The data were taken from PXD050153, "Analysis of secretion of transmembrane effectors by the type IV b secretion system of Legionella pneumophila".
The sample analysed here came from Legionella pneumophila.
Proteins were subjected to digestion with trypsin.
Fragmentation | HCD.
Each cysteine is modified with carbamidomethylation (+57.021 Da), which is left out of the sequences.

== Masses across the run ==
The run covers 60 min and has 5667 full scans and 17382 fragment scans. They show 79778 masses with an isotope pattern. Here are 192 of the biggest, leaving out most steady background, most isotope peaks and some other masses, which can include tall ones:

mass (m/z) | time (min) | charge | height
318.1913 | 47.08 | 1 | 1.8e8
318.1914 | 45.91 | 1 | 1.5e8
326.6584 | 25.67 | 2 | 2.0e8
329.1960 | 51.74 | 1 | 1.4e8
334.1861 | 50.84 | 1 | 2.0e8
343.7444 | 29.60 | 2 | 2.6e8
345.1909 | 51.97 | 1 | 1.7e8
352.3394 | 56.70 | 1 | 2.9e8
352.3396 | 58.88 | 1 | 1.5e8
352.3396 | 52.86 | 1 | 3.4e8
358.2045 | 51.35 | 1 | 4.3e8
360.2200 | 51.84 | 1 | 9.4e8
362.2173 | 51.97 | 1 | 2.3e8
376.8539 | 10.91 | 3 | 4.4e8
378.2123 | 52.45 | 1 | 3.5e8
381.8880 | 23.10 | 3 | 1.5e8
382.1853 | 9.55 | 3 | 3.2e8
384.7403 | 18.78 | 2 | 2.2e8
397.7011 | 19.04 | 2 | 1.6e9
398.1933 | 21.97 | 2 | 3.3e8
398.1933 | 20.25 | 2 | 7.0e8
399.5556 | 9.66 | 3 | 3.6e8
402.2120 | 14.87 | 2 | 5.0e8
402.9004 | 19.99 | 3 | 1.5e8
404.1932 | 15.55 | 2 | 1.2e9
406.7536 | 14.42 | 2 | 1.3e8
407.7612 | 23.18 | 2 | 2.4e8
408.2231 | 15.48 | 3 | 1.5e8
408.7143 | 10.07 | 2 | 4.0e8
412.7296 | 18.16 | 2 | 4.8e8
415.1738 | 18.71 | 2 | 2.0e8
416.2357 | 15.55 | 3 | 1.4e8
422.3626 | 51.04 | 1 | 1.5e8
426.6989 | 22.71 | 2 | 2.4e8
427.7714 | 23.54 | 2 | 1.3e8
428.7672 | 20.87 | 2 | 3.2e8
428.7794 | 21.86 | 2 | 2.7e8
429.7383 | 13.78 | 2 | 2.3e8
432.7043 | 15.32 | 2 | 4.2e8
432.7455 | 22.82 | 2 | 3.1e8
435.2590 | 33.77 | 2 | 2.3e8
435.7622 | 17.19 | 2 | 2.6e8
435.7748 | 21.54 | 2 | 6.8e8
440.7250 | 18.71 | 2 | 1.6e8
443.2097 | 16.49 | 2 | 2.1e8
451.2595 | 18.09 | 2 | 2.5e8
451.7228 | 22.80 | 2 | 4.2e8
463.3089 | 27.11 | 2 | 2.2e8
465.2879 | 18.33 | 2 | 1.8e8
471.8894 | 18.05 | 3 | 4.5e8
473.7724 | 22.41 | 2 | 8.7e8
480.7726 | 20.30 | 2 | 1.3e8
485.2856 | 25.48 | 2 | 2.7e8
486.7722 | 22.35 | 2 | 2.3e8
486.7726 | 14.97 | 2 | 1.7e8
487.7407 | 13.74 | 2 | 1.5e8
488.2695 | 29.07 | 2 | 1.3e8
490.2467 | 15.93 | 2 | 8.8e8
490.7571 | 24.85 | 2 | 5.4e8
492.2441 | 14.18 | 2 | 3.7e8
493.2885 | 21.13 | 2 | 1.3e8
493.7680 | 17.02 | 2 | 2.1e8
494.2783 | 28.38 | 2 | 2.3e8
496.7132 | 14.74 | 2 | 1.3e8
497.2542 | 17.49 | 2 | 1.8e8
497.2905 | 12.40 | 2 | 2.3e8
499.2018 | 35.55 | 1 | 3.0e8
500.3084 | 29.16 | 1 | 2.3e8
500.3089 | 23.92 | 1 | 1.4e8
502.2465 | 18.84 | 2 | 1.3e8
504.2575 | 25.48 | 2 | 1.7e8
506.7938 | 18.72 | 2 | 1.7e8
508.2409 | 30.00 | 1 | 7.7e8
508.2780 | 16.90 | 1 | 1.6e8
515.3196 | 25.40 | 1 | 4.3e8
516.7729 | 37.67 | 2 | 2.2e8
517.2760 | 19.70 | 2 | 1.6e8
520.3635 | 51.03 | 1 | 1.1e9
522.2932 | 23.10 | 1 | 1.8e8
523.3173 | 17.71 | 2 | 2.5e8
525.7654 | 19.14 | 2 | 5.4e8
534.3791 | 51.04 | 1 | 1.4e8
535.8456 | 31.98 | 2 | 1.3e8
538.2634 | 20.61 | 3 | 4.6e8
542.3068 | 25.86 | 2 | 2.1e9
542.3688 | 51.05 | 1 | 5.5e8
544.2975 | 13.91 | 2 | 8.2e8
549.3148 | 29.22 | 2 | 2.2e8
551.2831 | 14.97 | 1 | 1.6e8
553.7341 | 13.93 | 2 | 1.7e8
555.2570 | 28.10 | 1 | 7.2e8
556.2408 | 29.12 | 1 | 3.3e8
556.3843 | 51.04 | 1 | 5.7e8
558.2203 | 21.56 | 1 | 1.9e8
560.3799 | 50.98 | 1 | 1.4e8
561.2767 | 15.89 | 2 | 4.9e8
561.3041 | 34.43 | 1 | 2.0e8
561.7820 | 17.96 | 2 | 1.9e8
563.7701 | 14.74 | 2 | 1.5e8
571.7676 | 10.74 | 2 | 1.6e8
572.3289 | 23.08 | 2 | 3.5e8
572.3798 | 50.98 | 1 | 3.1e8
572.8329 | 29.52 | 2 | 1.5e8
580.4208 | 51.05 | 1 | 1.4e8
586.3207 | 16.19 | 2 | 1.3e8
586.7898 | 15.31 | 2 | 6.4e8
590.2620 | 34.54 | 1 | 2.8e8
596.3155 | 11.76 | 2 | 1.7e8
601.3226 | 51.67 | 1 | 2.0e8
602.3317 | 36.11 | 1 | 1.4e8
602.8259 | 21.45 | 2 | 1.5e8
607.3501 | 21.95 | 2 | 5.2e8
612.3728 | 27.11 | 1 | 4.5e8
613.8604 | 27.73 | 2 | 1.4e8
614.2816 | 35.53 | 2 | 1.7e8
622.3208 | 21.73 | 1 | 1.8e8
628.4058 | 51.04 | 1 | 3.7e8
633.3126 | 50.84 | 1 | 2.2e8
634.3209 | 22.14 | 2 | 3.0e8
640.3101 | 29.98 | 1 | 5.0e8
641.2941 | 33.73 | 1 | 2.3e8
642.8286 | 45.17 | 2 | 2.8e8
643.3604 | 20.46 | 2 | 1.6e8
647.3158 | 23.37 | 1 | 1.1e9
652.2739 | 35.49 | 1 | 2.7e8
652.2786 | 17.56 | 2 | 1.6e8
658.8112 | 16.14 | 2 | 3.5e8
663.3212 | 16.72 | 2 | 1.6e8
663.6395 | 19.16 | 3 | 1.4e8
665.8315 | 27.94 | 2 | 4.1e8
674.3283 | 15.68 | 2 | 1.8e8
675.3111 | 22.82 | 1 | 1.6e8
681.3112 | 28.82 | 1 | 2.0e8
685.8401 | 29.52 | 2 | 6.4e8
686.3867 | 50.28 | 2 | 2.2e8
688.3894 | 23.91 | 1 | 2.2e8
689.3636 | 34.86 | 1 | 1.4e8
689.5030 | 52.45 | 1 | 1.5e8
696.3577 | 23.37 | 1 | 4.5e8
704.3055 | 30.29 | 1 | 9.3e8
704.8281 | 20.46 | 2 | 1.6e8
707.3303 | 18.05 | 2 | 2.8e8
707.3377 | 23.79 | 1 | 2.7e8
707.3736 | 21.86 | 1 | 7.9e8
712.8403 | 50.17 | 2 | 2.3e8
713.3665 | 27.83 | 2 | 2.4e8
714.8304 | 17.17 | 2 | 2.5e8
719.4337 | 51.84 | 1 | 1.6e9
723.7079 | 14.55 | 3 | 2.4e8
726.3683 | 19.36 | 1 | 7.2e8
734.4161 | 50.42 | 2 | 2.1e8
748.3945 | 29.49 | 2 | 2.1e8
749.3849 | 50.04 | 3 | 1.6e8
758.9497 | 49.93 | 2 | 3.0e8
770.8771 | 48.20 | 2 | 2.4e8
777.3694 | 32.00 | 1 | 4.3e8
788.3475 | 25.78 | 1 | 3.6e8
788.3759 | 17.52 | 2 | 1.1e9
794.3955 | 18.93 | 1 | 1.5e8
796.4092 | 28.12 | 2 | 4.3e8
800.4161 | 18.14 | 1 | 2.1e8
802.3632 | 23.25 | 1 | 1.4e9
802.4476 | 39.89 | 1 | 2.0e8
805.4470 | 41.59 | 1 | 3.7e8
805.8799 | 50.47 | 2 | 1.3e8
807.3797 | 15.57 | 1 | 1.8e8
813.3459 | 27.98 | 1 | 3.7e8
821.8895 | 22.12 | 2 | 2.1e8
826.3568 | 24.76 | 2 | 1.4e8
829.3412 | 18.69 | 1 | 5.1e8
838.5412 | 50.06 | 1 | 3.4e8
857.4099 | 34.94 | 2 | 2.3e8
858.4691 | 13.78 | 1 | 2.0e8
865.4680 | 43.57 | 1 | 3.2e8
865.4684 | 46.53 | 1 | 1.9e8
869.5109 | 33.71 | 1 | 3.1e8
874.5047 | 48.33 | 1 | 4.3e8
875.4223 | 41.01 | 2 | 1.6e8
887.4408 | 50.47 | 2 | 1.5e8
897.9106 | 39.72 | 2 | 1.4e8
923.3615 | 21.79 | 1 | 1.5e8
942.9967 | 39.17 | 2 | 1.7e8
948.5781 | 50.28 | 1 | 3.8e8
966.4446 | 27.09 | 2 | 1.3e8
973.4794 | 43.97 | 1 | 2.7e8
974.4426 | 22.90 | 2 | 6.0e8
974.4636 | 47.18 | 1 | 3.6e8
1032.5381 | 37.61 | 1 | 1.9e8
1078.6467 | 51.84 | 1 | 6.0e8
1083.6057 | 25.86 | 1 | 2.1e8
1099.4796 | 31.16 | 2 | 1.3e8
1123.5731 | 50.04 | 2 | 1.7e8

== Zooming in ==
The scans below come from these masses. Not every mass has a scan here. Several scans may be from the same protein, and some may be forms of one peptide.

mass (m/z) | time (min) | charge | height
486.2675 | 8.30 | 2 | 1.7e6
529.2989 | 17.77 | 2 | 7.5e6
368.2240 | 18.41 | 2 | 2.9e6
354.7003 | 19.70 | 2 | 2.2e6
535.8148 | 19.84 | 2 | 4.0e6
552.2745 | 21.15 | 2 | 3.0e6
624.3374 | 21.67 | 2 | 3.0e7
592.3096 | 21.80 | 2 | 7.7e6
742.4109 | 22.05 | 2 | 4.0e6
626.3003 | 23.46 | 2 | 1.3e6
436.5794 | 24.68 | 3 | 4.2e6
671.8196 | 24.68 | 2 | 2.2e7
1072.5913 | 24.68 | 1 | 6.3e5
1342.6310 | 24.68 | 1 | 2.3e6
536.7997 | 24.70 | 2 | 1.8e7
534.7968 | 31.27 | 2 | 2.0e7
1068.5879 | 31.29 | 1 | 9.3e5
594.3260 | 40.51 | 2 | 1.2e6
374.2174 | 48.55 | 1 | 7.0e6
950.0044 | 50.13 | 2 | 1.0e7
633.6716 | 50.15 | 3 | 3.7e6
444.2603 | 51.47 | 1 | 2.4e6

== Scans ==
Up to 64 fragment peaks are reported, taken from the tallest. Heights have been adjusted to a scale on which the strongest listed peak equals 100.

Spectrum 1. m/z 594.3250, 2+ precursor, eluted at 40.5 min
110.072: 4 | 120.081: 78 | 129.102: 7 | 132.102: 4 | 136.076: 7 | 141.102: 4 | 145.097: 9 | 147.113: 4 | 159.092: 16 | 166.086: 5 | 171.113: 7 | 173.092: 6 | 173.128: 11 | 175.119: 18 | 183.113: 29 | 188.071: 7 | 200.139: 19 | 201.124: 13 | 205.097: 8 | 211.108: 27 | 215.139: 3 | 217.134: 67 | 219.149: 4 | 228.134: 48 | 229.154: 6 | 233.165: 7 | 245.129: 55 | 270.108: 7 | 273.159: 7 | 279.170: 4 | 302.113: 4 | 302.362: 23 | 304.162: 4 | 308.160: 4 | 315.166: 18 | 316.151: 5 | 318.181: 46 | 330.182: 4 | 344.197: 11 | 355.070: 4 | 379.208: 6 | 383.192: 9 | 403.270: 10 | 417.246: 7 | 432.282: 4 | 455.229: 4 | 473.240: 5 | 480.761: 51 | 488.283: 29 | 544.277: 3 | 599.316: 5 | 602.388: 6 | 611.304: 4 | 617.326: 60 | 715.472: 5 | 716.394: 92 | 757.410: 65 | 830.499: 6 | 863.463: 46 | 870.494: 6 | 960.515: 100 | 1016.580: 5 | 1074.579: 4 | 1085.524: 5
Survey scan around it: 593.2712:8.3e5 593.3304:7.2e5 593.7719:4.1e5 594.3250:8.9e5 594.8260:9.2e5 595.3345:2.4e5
Proposed sequence: LNPFVEALER (confidence 0.99)
Annotation: 120.081 is F immonium; 175.119 is y1; 200.139 is a2; 211.108 is b2-NH3; 217.134 is int(PF-CO); 228.134 is b2; 245.129 is int(PF); 304.162 is y2; 308.160 is b3-NH3; 344.197 is int(PFV); 417.246 is y3; 455.229 is b4-NH3; 473.240 is int(PFVE); 480.761 is y8++; 488.283 is y4; 544.277 is int(PFVEA); 599.316 is y5-H2O; 617.326 is y5; 716.394 is y6; 863.463 is y7; 960.515 is y8
Apparently also in the isolation window: LGFLPGDLVEK, charge 2, m/z 594.34; its peaks: 147.113 is y1; 171.113 is b2; 318.181 is b3; 757.410 is y7; 870.494 is y8; 1074.579 is y10

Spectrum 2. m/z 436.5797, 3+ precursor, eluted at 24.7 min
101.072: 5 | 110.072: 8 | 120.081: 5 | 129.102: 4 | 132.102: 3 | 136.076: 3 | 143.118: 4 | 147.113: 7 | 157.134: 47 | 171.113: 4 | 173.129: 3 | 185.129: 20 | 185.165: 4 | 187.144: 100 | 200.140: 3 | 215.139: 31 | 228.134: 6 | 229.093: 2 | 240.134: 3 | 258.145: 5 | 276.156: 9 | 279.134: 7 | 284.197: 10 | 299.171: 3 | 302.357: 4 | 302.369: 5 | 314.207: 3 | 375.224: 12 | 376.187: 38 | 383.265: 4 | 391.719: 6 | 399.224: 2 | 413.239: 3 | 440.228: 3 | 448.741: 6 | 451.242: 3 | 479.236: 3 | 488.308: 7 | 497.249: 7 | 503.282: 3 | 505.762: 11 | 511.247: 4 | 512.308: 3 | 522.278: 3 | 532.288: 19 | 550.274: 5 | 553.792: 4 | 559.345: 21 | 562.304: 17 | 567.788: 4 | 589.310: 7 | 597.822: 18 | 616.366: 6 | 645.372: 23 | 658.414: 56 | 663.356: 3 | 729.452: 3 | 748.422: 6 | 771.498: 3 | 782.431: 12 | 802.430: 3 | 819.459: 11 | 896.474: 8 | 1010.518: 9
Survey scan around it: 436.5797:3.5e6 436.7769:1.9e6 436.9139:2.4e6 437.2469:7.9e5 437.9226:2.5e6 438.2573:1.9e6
Proposed sequence: LAINNHLRPPY (confidence 0.99)
Annotation: 110.072 is H immonium; 136.076 is Y immonium; 157.134 is a2; 185.129 is b2; 200.140 is int(IN-CO); 228.134 is int(IN); 229.093 is int(NN); 279.134 is y2; 299.171 is int(AIN); 376.187 is y3; 391.719 is y6++; 440.228 is y7-NH3++; 448.741 is y7++; 479.236 is int(INNH); 497.249 is y8-NH3++; 505.762 is y8++; 532.288 is y4; 553.792 is y9-NH3++; 562.304 is y9++; 589.310 is y10-NH3++; 597.822 is y10++; 645.372 is y5; 663.356 is b6; 782.431 is y6; 896.474 is y7; 1010.518 is y8

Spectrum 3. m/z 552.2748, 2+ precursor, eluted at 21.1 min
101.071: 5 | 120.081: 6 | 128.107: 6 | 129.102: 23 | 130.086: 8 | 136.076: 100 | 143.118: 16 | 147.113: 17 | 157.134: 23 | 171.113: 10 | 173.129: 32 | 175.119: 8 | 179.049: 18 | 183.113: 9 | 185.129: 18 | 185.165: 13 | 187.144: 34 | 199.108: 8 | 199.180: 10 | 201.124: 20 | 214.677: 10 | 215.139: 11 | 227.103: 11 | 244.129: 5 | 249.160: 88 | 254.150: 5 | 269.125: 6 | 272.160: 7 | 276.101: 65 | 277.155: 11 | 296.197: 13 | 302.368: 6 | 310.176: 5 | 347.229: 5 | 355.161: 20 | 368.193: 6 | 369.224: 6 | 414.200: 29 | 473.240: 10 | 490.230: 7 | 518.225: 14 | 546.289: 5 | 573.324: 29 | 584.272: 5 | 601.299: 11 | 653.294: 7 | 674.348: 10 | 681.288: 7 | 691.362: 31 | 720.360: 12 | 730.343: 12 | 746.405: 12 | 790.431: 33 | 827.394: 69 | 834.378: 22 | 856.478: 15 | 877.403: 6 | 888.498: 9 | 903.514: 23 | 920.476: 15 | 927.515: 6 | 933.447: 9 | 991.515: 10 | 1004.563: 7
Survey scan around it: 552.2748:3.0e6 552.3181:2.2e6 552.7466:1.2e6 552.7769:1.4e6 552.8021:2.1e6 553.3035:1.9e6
Proposed sequence: YLPEQYYK (confidence 0.99)
Annotation: 101.071 is Q immonium; 129.102 is y1-H2O; 130.086 is y1-NH3; 136.076 is Y immonium; 147.113 is y1; 249.160 is a2; 277.155 is b2; 310.176 is y2; 355.161 is int(PEQ); 414.200 is y6++; 473.240 is y3; 518.225 is int(PEQY); 584.272 is y4-NH3; 601.299 is y4; 681.288 is int(PEQYY); 730.343 is y5; 827.394 is y6

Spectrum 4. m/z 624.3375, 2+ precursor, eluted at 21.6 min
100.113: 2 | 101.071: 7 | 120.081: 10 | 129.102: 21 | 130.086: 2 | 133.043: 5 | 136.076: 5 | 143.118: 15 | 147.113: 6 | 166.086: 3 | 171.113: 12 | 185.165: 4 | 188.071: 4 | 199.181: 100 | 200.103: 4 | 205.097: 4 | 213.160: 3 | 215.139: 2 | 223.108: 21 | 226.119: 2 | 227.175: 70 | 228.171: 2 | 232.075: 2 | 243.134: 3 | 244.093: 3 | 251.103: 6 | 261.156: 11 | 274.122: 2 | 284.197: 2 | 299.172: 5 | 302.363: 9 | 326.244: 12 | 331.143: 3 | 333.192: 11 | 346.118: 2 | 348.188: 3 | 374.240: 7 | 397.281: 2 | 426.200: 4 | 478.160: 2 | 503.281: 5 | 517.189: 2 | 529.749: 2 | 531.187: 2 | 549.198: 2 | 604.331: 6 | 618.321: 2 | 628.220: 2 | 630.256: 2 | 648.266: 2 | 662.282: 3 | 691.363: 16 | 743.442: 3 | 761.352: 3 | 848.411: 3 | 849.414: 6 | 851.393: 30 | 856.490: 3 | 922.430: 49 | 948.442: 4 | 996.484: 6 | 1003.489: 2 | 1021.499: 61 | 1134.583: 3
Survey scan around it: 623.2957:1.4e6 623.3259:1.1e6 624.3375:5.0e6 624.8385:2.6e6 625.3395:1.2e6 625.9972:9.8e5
Proposed sequence: LIVACSTELNK (confidence 0.99)
Annotation: 129.102 is y1-H2O; 130.086 is y1-NH3; 133.043 is C(cam) immonium; 143.118 is int(VA-CO); 147.113 is y1; 171.113 is int(VA); 185.165 is int(IV-CO); 199.181 is a2; 213.160 is int(IV); 215.139 is int(EL-CO); 227.175 is b2; 232.075 is int(AC); 243.134 is int(EL); 261.156 is y2; 284.197 is int(IVA); 326.244 is b3; 331.143 is int(VAC); 374.240 is y3; 397.281 is b4; 426.200 is y7++; 478.160 is int(CSTE); 503.281 is y4; 604.331 is y5; 691.363 is y6; 851.393 is y7; 922.430 is y8; 1003.489 is y9-H2O; 1021.499 is y9; 1134.583 is y10

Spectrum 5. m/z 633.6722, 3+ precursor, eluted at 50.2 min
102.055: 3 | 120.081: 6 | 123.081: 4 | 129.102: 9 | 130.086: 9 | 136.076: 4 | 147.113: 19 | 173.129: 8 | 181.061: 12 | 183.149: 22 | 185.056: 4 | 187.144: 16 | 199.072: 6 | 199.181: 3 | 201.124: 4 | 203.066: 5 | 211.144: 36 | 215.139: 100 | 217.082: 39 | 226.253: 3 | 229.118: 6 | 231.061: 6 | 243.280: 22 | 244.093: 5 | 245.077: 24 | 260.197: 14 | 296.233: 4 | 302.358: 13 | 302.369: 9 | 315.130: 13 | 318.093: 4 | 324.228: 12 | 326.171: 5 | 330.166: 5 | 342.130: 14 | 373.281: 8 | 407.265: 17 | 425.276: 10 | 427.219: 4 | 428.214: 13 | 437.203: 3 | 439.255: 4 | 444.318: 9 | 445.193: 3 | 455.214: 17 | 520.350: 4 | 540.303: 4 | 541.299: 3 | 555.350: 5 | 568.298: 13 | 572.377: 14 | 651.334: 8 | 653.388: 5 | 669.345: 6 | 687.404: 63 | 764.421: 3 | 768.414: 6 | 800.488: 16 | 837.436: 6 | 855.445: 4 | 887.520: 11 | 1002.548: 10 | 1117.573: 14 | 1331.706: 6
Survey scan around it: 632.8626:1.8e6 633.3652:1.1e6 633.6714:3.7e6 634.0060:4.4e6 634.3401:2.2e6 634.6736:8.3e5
Proposed sequence: DEPLITIDDSIDQALLK (confidence 0.99)
Annotation: 102.055 is E immonium; 129.102 is y1-H2O; 130.086 is y1-NH3; 147.113 is y1; 173.129 is int(SI-CO); 183.149 is int(PL-CO); 185.056 is int(DS-H2O); 187.144 is y3++; 201.124 is int(SI); 203.066 is int(DS); 211.144 is int(PL); 215.139 is int(IT); 217.082 is a2; 229.118 is int(ID); 231.061 is int(DD); 244.093 is int(DQ); 245.077 is b2; 260.197 is y2; 315.130 is int(DQA); 318.093 is int(DDS); 324.228 is int(PLI); 330.166 is int(TID); 342.130 is b3; 373.281 is y3; 425.276 is int(PLIT); 427.219 is a4; 428.214 is int(IDQA); 437.203 is b4-H2O; 444.318 is y4; 445.193 is int(TIDD); 455.214 is b4; 540.303 is a5; 555.350 is y5-NH3; 568.298 is b5; 572.377 is y5; 651.334 is b6-H2O; 653.388 is int(PLITID); 669.345 is b6; 687.404 is y6; 764.421 is b7-H2O; 800.488 is y7; 887.520 is y8; 1002.548 is y9; 1117.573 is y10; 1331.706 is y12

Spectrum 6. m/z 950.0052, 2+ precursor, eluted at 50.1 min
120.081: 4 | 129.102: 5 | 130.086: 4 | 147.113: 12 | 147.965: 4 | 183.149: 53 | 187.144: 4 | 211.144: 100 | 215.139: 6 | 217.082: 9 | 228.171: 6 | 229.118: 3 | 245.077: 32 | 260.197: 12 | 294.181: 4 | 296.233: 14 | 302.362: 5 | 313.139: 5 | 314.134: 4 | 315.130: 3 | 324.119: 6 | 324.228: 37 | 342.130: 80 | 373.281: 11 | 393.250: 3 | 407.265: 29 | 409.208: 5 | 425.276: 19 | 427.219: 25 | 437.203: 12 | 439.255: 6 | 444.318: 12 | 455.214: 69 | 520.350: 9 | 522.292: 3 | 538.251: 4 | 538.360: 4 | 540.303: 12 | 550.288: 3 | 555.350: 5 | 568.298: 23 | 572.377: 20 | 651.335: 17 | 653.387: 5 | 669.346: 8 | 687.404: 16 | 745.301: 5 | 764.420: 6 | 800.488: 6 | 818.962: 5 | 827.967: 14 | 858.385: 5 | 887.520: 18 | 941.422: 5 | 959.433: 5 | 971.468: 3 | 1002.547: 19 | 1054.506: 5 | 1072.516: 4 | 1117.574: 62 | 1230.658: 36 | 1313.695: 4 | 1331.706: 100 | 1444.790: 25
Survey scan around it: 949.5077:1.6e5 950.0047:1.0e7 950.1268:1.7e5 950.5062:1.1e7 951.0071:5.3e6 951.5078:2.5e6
The same neutral mass as scan 5, at another charge and at about the same time. Recurring here: that scan's y4, y5, y6, y7, y8, y9, y10 and y12.
Proposed sequence: DEPLITIDDSIDQALLK (confidence 0.99)
Annotation: 129.102 is y1-H2O; 130.086 is y1-NH3; 147.113 is y1; 183.149 is int(PL-CO); 187.144 is int(IT-CO); 211.144 is int(PL); 215.139 is int(IT); 217.082 is a2; 229.118 is int(ID); 245.077 is b2; 260.197 is y2; 314.134 is a3; 315.130 is int(DQA); 324.119 is b3-H2O; 324.228 is int(PLI); 342.130 is b3; 373.281 is y3; 425.276 is int(PLIT); 427.219 is a4; 437.203 is b4-H2O; 444.318 is y4; 455.214 is b4; 538.360 is int(PLITI); 540.303 is a5; 550.288 is b5-H2O; 555.350 is y5-NH3; 568.298 is b5; 572.377 is y5; 651.335 is b6-H2O; 653.387 is int(PLITID); 669.346 is b6; 687.404 is y6; 764.420 is b7-H2O; 800.488 is y7; 818.962 is y15-H2O++; 827.967 is y15++; 887.520 is y8; 1002.547 is y9; 1117.574 is y10; 1230.658 is y11; 1313.695 is y12-H2O; 1331.706 is y12; 1444.790 is y13

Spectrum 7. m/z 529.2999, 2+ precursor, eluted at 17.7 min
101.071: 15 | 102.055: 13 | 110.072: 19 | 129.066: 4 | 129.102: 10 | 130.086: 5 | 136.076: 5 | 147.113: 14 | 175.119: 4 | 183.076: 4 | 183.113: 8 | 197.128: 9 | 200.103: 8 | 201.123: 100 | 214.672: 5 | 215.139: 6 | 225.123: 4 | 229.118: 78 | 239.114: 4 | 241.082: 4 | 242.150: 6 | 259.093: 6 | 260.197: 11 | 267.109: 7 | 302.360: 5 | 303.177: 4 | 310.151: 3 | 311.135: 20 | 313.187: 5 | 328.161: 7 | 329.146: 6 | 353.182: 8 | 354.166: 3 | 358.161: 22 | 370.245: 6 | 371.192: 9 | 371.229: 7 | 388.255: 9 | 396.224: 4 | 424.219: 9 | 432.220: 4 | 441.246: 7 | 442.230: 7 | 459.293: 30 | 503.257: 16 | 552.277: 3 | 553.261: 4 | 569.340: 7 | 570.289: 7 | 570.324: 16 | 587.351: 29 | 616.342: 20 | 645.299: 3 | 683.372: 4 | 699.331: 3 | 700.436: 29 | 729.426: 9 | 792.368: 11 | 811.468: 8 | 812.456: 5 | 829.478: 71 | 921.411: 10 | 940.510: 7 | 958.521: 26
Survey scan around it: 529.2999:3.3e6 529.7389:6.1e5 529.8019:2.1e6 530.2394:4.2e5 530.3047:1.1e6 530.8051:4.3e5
Proposed sequence: VEQ(deam)IQAQIK (confidence 0.99)
Annotation: 101.071 is Q immonium; 102.055 is E immonium; 129.102 is y1-H2O; 130.086 is y1-NH3; 147.113 is y1; 200.103 is int(QA); 201.123 is a2; 229.118 is b2; 241.082 is int(EQ(deam)-H2O); 242.150 is int(IQ); 259.093 is int(EQ(deam)); 260.197 is y2; 313.187 is int(IQA); 328.161 is int(QAQ); 358.161 is b3; 370.245 is y3-H2O; 371.192 is int(Q(deam)IQ); 371.229 is y3-NH3; 388.255 is y3; 441.246 is int(IQAQ); 442.230 is int(Q(deam)IQA); 459.293 is y4; 570.324 is y5-NH3; 587.351 is y5; 700.436 is y6; 812.456 is y7-NH3; 829.478 is y7; 940.510 is y8-H2O; 958.521 is y8

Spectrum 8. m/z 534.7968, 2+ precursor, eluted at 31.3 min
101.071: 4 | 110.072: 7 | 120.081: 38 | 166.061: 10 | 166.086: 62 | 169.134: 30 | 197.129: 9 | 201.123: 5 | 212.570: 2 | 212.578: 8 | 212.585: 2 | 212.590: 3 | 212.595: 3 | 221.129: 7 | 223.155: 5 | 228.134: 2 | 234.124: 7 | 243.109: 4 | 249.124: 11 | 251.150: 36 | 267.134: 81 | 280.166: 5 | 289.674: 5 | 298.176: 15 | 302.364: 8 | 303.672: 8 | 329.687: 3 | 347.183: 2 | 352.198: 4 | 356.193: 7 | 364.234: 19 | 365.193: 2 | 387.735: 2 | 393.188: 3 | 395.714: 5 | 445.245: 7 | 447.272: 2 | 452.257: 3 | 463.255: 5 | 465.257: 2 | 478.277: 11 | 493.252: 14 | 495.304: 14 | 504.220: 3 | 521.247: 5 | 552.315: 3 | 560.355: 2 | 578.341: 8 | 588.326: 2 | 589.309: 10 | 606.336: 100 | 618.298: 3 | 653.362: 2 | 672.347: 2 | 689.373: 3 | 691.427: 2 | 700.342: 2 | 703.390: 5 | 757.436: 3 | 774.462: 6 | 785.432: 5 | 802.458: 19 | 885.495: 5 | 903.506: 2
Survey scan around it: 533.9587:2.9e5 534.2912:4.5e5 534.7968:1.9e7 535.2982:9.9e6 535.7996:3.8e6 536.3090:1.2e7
Proposed sequence: IHLNQPVTF (confidence 0.99)
Annotation: 101.071 is Q immonium; 110.072 is H immonium; 120.081 is F immonium; 166.086 is y1; 169.134 is int(PV-CO); 197.129 is int(PV); 201.123 is int(VT); 223.155 is a2; 228.134 is int(LN); 243.109 is int(NQ); 249.124 is y2-H2O; 251.150 is b2; 267.134 is y2; 280.166 is int(PVT-H2O); 298.176 is int(PVT); 303.672 is b5++; 352.198 is b6++; 356.193 is int(LNQ); 364.234 is b3; 365.193 is int(HLN); 445.245 is y4-H2O; 452.257 is b8++; 463.255 is y4; 478.277 is b4; 493.252 is int(HLNQ); 578.341 is a5; 588.326 is b5-H2O; 589.309 is b5-NH3; 606.336 is b5; 703.390 is b6; 774.462 is a7; 785.432 is b7-NH3; 802.458 is b7; 885.495 is b8-H2O; 903.506 is b8

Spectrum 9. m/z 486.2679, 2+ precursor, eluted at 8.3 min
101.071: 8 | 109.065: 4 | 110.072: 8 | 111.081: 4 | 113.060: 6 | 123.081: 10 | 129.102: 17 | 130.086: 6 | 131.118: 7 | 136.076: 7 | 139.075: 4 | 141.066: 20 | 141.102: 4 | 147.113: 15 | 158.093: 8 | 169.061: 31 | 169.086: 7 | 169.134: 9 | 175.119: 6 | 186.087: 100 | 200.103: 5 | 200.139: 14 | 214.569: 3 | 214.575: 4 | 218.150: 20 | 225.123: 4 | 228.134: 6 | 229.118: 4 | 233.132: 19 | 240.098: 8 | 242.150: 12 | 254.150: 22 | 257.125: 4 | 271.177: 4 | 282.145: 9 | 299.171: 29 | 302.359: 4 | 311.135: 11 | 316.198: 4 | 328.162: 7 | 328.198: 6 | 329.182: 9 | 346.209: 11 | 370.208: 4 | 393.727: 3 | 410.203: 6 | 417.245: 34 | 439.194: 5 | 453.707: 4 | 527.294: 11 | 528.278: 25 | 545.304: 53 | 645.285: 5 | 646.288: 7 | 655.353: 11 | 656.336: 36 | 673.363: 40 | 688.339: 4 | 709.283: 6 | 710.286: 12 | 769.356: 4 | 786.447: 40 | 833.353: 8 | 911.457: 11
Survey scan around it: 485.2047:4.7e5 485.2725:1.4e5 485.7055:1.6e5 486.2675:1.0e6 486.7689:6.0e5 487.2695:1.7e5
Proposed sequence: ANLQQAQAK (confidence 0.99)
Annotation: 101.071 is Q immonium; 129.102 is y1-H2O; 130.086 is y1-NH3; 147.113 is y1; 158.093 is a2; 169.061 is b2-NH3; 186.087 is b2; 200.103 is int(QA); 200.139 is y2-H2O; 218.150 is y2; 228.134 is int(NL); 242.150 is int(LQ); 257.125 is int(QQ); 271.177 is a3; 282.145 is b3-NH3; 299.171 is b3; 328.162 is int(QQA); 328.198 is y3-H2O; 329.182 is y3-NH3; 346.209 is y3; 370.208 is int(LQQ); 393.727 is y7++; 410.203 is b4-NH3; 417.245 is y4; 528.278 is y5-NH3; 545.304 is y5; 656.336 is y6-NH3; 673.363 is y6; 786.447 is y7

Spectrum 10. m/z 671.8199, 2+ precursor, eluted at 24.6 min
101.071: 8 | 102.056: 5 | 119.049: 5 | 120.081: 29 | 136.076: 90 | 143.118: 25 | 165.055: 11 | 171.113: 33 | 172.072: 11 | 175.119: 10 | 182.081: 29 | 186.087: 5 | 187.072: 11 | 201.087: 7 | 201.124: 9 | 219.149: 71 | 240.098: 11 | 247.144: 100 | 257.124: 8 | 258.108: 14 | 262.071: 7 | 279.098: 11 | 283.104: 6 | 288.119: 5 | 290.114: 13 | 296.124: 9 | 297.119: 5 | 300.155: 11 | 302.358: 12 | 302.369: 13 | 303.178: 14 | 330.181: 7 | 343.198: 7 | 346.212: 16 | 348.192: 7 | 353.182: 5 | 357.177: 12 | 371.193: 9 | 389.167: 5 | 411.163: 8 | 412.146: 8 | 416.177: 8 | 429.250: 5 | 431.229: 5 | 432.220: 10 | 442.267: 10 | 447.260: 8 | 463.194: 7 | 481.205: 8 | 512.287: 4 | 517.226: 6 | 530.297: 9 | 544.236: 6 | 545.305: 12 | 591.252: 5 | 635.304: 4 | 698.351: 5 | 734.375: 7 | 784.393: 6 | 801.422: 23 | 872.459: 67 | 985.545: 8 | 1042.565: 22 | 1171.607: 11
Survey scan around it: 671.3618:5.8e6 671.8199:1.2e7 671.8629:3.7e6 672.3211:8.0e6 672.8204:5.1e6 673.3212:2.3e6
Proposed sequence: VFVTTGEQQGNY (confidence 0.99)
Annotation: 101.071 is Q immonium; 102.056 is E immonium; 120.081 is F immonium; 136.076 is Y immonium; 172.072 is int(GN); 182.081 is y1; 186.087 is int(QG); 187.072 is int(GE); 201.124 is int(VT); 219.149 is a2; 240.098 is int(EQ-H2O); 247.144 is b2; 257.124 is int(QQ); 258.108 is int(EQ); 279.098 is y2-NH3; 288.119 is int(TGE); 296.124 is y2; 330.181 is int(FVT-H2O); 346.212 is b3; 348.192 is int(FVT); 389.167 is int(TTGE); 416.177 is int(TGEQ); 429.250 is b4-H2O; 447.260 is b4; 463.194 is y4-H2O; 481.205 is y4; 530.297 is b5-H2O; 734.375 is b7

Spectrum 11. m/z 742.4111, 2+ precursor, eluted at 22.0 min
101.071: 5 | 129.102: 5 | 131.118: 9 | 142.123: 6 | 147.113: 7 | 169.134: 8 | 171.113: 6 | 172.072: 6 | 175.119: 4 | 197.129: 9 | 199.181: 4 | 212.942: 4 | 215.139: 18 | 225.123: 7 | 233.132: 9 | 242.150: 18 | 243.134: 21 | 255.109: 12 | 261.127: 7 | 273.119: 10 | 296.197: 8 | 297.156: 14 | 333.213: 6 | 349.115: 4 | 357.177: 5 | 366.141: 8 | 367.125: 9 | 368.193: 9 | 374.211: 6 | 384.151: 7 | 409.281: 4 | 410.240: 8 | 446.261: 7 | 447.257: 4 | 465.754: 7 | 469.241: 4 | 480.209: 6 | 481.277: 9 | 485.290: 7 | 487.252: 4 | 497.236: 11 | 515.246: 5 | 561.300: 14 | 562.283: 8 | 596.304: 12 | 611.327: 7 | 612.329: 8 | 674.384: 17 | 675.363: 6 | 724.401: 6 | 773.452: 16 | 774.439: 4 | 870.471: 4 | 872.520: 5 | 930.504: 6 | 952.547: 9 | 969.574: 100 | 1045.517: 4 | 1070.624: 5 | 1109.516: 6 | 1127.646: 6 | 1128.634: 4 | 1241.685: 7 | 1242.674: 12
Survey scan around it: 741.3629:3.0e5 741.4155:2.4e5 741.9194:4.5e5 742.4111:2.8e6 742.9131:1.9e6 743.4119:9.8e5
Proposed sequence: LQN(deam)GTPVVINNSVK (confidence 0.90); LQ(deam)NGTPVVINNSVK (confidence 0.10)
These differ only in where the modification sits.
Annotation, assuming the first: 101.071 is Q immonium; 129.102 is y1-H2O; 147.113 is y1; 169.134 is int(PV-CO); 197.129 is int(PV); 225.123 is b2-NH3; 242.150 is b2; 296.197 is int(PVV); 333.213 is y3; 357.177 is b3; 409.281 is int(PVVI); 447.257 is y4; 485.290 is y9++; 487.252 is a5; 497.236 is b5-H2O; 515.246 is b5; 561.300 is y5; 674.384 is y6; 773.452 is y7; 872.520 is y8; 952.547 is y9-NH3; 969.574 is y9; 1070.624 is y10; 1127.646 is y11; 1242.674 is y12

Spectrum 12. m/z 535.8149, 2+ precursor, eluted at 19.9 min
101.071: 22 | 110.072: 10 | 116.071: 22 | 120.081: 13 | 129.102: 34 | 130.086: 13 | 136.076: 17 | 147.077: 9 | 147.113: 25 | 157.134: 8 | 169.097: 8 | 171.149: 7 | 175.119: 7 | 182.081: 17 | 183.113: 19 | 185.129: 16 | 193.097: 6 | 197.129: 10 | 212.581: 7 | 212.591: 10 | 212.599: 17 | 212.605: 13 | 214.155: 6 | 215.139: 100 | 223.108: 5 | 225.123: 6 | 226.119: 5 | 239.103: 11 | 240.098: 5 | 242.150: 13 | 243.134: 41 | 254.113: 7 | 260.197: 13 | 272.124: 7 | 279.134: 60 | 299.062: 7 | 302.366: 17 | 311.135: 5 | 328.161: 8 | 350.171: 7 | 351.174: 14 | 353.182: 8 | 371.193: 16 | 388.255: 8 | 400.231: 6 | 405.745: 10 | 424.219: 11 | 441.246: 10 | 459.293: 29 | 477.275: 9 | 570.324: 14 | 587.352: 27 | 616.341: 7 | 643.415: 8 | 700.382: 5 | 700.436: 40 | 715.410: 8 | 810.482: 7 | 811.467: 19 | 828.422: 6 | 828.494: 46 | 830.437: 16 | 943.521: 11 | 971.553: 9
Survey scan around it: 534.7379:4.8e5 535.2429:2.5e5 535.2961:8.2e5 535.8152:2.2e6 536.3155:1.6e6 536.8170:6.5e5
Compared with scan 7, this peptide measures about 13.03 Da heavier. Shared peaks include scan 7's y1, y2, y3, y4, y5 and y6. Shifted by that mass: scan 7's b3 to 371.193, y8 to 971.553.
Proposed sequence: VE(me)QIQAQIK (confidence 0.90)
Annotation: 101.071 is Q immonium; 129.102 is y1-H2O; 130.086 is y1-NH3; 147.113 is y1; 214.155 is int(QI-CO); 215.139 is a2; 225.123 is b2-H2O; 242.150 is int(QI); 243.134 is b2; 254.113 is int(E(me)Q-H2O); 260.197 is y2; 272.124 is int(E(me)Q); 328.161 is int(QAQ); 353.182 is b3-H2O; 371.193 is b3; 388.255 is y3; 441.246 is int(QIQA); 459.293 is y4; 477.275 is y8-H2O++; 570.324 is y5-NH3; 587.352 is y5; 700.436 is y6; 811.467 is y7-NH3; 828.494 is y7; 971.553 is y8

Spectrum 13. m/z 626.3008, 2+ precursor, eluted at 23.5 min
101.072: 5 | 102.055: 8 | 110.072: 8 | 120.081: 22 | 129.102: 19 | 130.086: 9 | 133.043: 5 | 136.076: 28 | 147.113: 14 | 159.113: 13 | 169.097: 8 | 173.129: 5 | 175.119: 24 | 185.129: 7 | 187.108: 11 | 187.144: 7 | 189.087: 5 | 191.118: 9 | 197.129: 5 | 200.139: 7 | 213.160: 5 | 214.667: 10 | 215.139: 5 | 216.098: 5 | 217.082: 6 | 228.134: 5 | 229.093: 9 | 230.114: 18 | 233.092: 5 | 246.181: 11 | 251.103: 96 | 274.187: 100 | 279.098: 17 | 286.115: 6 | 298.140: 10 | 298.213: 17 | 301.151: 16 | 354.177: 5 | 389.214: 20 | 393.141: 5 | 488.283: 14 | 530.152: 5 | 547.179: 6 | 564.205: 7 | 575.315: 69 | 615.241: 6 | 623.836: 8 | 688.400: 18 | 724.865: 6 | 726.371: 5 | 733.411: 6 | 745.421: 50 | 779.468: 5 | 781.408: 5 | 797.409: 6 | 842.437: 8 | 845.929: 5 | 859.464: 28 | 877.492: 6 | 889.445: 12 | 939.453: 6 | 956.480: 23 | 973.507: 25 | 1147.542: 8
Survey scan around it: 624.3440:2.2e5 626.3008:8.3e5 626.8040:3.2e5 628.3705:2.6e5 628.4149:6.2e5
Proposed sequence: DYNNGLSVDVR (confidence 0.99)
Annotation: 136.076 is Y immonium; 159.113 is int(SV-CO); 169.097 is int(SV-H2O); 175.119 is y1; 187.108 is int(SV); 229.093 is int(NN); 251.103 is a2; 274.187 is y2; 279.098 is b2; 286.115 is int(NNG); 389.214 is y3; 393.141 is b3; 488.283 is y4; 547.179 is b5-NH3; 564.205 is b5; 575.315 is y5; 688.400 is y6; 745.421 is y7; 842.437 is y8-NH3; 859.464 is y8; 956.480 is y9-NH3; 973.507 is y9

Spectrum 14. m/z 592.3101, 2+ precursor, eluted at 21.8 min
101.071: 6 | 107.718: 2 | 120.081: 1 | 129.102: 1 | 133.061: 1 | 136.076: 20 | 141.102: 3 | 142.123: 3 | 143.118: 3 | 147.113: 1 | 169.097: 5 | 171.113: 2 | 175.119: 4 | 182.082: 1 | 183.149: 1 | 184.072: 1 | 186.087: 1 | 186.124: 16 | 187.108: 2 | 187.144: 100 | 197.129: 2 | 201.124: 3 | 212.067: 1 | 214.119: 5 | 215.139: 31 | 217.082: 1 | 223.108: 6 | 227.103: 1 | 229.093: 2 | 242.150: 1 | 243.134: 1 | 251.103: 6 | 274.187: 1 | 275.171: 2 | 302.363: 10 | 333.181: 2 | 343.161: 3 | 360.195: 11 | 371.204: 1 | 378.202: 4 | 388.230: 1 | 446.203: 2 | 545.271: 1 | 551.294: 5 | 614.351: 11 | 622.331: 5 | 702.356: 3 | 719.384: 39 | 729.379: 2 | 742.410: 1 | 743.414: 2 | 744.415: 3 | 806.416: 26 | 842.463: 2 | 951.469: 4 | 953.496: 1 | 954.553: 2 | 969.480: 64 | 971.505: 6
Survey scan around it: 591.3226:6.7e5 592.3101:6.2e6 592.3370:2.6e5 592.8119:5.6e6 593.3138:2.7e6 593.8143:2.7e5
Proposed sequence: TIYSPAYNVR (confidence 0.99)
Annotation: 136.076 is Y immonium; 141.102 is int(PA-CO); 169.097 is int(PA); 175.119 is y1; 186.124 is int(NV-CO); 187.144 is a2; 197.129 is b2-H2O; 214.119 is int(NV); 215.139 is b2; 223.108 is int(YS-CO); 251.103 is int(YS); 274.187 is y2; 360.195 is y6++; 371.204 is y3-NH3; 378.202 is b3; 388.230 is y3; 446.203 is int(PAYN); 545.271 is int(PAYNV); 551.294 is y4; 622.331 is y5; 702.356 is y6-NH3; 719.384 is y6; 806.416 is y7; 951.469 is y8-H2O; 969.480 is y8

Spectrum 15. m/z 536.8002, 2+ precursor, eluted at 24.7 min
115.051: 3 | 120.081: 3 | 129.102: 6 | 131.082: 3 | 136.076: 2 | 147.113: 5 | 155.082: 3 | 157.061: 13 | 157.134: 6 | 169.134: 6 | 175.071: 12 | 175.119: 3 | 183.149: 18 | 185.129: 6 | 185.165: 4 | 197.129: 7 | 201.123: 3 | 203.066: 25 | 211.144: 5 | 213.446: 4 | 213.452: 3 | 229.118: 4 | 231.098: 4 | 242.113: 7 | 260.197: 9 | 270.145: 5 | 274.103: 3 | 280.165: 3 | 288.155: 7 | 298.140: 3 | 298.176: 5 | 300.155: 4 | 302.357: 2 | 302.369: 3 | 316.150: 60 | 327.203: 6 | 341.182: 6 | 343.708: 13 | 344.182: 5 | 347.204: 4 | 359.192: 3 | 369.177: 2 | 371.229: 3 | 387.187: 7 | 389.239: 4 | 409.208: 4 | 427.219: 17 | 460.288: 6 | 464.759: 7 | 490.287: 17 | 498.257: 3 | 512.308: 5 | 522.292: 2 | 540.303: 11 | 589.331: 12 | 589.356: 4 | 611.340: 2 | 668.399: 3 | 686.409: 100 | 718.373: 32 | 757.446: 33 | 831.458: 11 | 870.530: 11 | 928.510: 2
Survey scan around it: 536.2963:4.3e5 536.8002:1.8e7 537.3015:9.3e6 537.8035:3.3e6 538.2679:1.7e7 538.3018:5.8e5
Proposed sequence: SDLAPVTELK (confidence 0.99)
Annotation: 129.102 is y1-H2O; 147.113 is y1; 157.134 is int(LA-CO); 169.134 is int(PV-CO); 175.071 is a2; 185.129 is int(LA); 197.129 is int(PV); 201.123 is int(VT); 203.066 is b2; 229.118 is int(DL); 231.098 is int(TE); 260.197 is y2; 280.165 is int(PVT-H2O); 288.155 is a3; 298.140 is b3-H2O; 298.176 is int(PVT); 300.155 is int(DLA); 316.150 is b3; 343.708 is y6++; 344.182 is int(TEL); 359.192 is a4; 369.177 is b4-H2O; 371.229 is y3-H2O; 387.187 is b4; 389.239 is y3; 427.219 is int(PVTE); 490.287 is y4; 540.303 is int(PVTEL); 589.356 is y5; 668.399 is y6-H2O; 686.409 is y6; 757.446 is y7; 870.530 is y8

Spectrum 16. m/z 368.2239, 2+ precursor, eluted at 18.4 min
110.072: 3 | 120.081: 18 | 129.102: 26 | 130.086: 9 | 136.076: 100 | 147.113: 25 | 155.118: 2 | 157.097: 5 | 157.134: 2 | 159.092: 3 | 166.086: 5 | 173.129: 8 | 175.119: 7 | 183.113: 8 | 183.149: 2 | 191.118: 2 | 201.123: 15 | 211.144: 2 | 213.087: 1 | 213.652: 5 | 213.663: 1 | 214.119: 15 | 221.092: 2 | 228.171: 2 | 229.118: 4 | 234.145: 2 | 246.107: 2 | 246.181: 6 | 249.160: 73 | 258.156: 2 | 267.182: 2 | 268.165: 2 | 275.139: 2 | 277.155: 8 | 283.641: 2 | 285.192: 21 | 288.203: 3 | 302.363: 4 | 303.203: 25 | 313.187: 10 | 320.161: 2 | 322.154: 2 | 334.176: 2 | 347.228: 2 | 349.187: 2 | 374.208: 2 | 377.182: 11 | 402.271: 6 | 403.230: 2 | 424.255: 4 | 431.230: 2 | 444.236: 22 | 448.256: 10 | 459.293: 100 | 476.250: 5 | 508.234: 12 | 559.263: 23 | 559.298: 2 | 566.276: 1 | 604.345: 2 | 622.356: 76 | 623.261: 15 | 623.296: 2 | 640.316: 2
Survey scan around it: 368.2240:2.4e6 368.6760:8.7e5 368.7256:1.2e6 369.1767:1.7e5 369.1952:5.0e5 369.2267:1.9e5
Proposed sequence: LYGVGVK (confidence 0.99)
Annotation: 129.102 is y1-H2O; 130.086 is y1-NH3; 136.076 is Y immonium; 147.113 is y1; 157.097 is int(GV); 214.119 is int(GVG); 221.092 is int(YG); 228.171 is y2-H2O; 246.181 is y2; 249.160 is a2; 277.155 is b2; 285.192 is y3-H2O; 303.203 is y3; 313.187 is int(GVGV); 320.161 is int(YGV); 334.176 is b3; 377.182 is int(YGVG); 402.271 is y4; 459.293 is y5; 622.356 is y6

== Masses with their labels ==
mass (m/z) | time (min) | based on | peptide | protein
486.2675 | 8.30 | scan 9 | ANLQQAQAK | Efflux RND transporter periplasmic adaptor subunit (A0AAN5PQV9)
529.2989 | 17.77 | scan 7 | VEQ(deam)IQAQIK | Efflux RND transporter periplasmic adaptor subunit (A0AAN5PQV9)
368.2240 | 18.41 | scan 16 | LYGVGVK | enhC
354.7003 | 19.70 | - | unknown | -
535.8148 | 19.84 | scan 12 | VE(me)QIQAQIK | Efflux RND transporter periplasmic adaptor subunit (A0AAN5PQV9)
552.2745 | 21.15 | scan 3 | YLPEQYYK | Efflux RND transporter periplasmic adaptor subunit (A0AAN5PQV9)
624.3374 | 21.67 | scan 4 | LIVACSTELNK | Efflux RND transporter periplasmic adaptor subunit (A0AAN5PQV9)
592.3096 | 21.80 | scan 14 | TIYSPAYNVR | nlpD
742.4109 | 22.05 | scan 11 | LQN(deam)GTPVVINNSVK (site uncertain) | Efflux RND transporter periplasmic adaptor subunit (A0AAN5PQV9)
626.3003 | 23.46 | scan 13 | DYNNGLSVDVR | enhC
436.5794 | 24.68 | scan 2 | LAINNHLRPPY | nlpD
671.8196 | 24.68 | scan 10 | VFVTTGEQQGNY | Efflux RND transporter periplasmic adaptor subunit (A0AAN5PQV9)
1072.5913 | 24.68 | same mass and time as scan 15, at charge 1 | SDLAPVTELK | nlpD
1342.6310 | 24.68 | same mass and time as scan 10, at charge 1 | VFVTTGEQQGNY | Efflux RND transporter periplasmic adaptor subunit (A0AAN5PQV9)
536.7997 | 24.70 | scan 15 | SDLAPVTELK | nlpD
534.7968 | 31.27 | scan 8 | IHLNQPVTF | Efflux RND transporter periplasmic adaptor subunit (A0AAN5PQV9)
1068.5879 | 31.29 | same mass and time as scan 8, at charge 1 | IHLNQPVTF | Efflux RND transporter periplasmic adaptor subunit (A0AAN5PQV9)
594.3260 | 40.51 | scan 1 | LNPFVEALER | enhC
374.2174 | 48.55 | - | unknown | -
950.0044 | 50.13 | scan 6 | DEPLITIDDSIDQALLK | Efflux RND transporter periplasmic adaptor subunit (A0AAN5PQV9)
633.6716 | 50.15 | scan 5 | DEPLITIDDSIDQALLK | Efflux RND transporter periplasmic adaptor subunit (A0AAN5PQV9)
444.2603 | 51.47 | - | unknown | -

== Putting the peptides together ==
- Scans 1, 13 and 16: 3 peptides of Enhanced entry protein EnhC (enhC, Q9XDH8). These scans cover residues 128-134, 429-438 and 627-637 of its 1201 residues.
- Scans 2, 14 and 15: 3 peptides of Novel lipoprotein homolog (nlpD, Q9S4T2). These scans cover residues 25-34, 67-77 and 115-124 of its 247 residues.
- Scans 3, 4, 5, 6, 7, 8, 9, 10, 11 and 12: 8 peptides of Efflux RND transporter periplasmic adaptor subunit (JBK99_12765, A0AAN5PQV9). These scans cover residues 94-110, 145-162, 206-213, 215-223, 285-295, 363-374 and 395-408 of its 420 residues.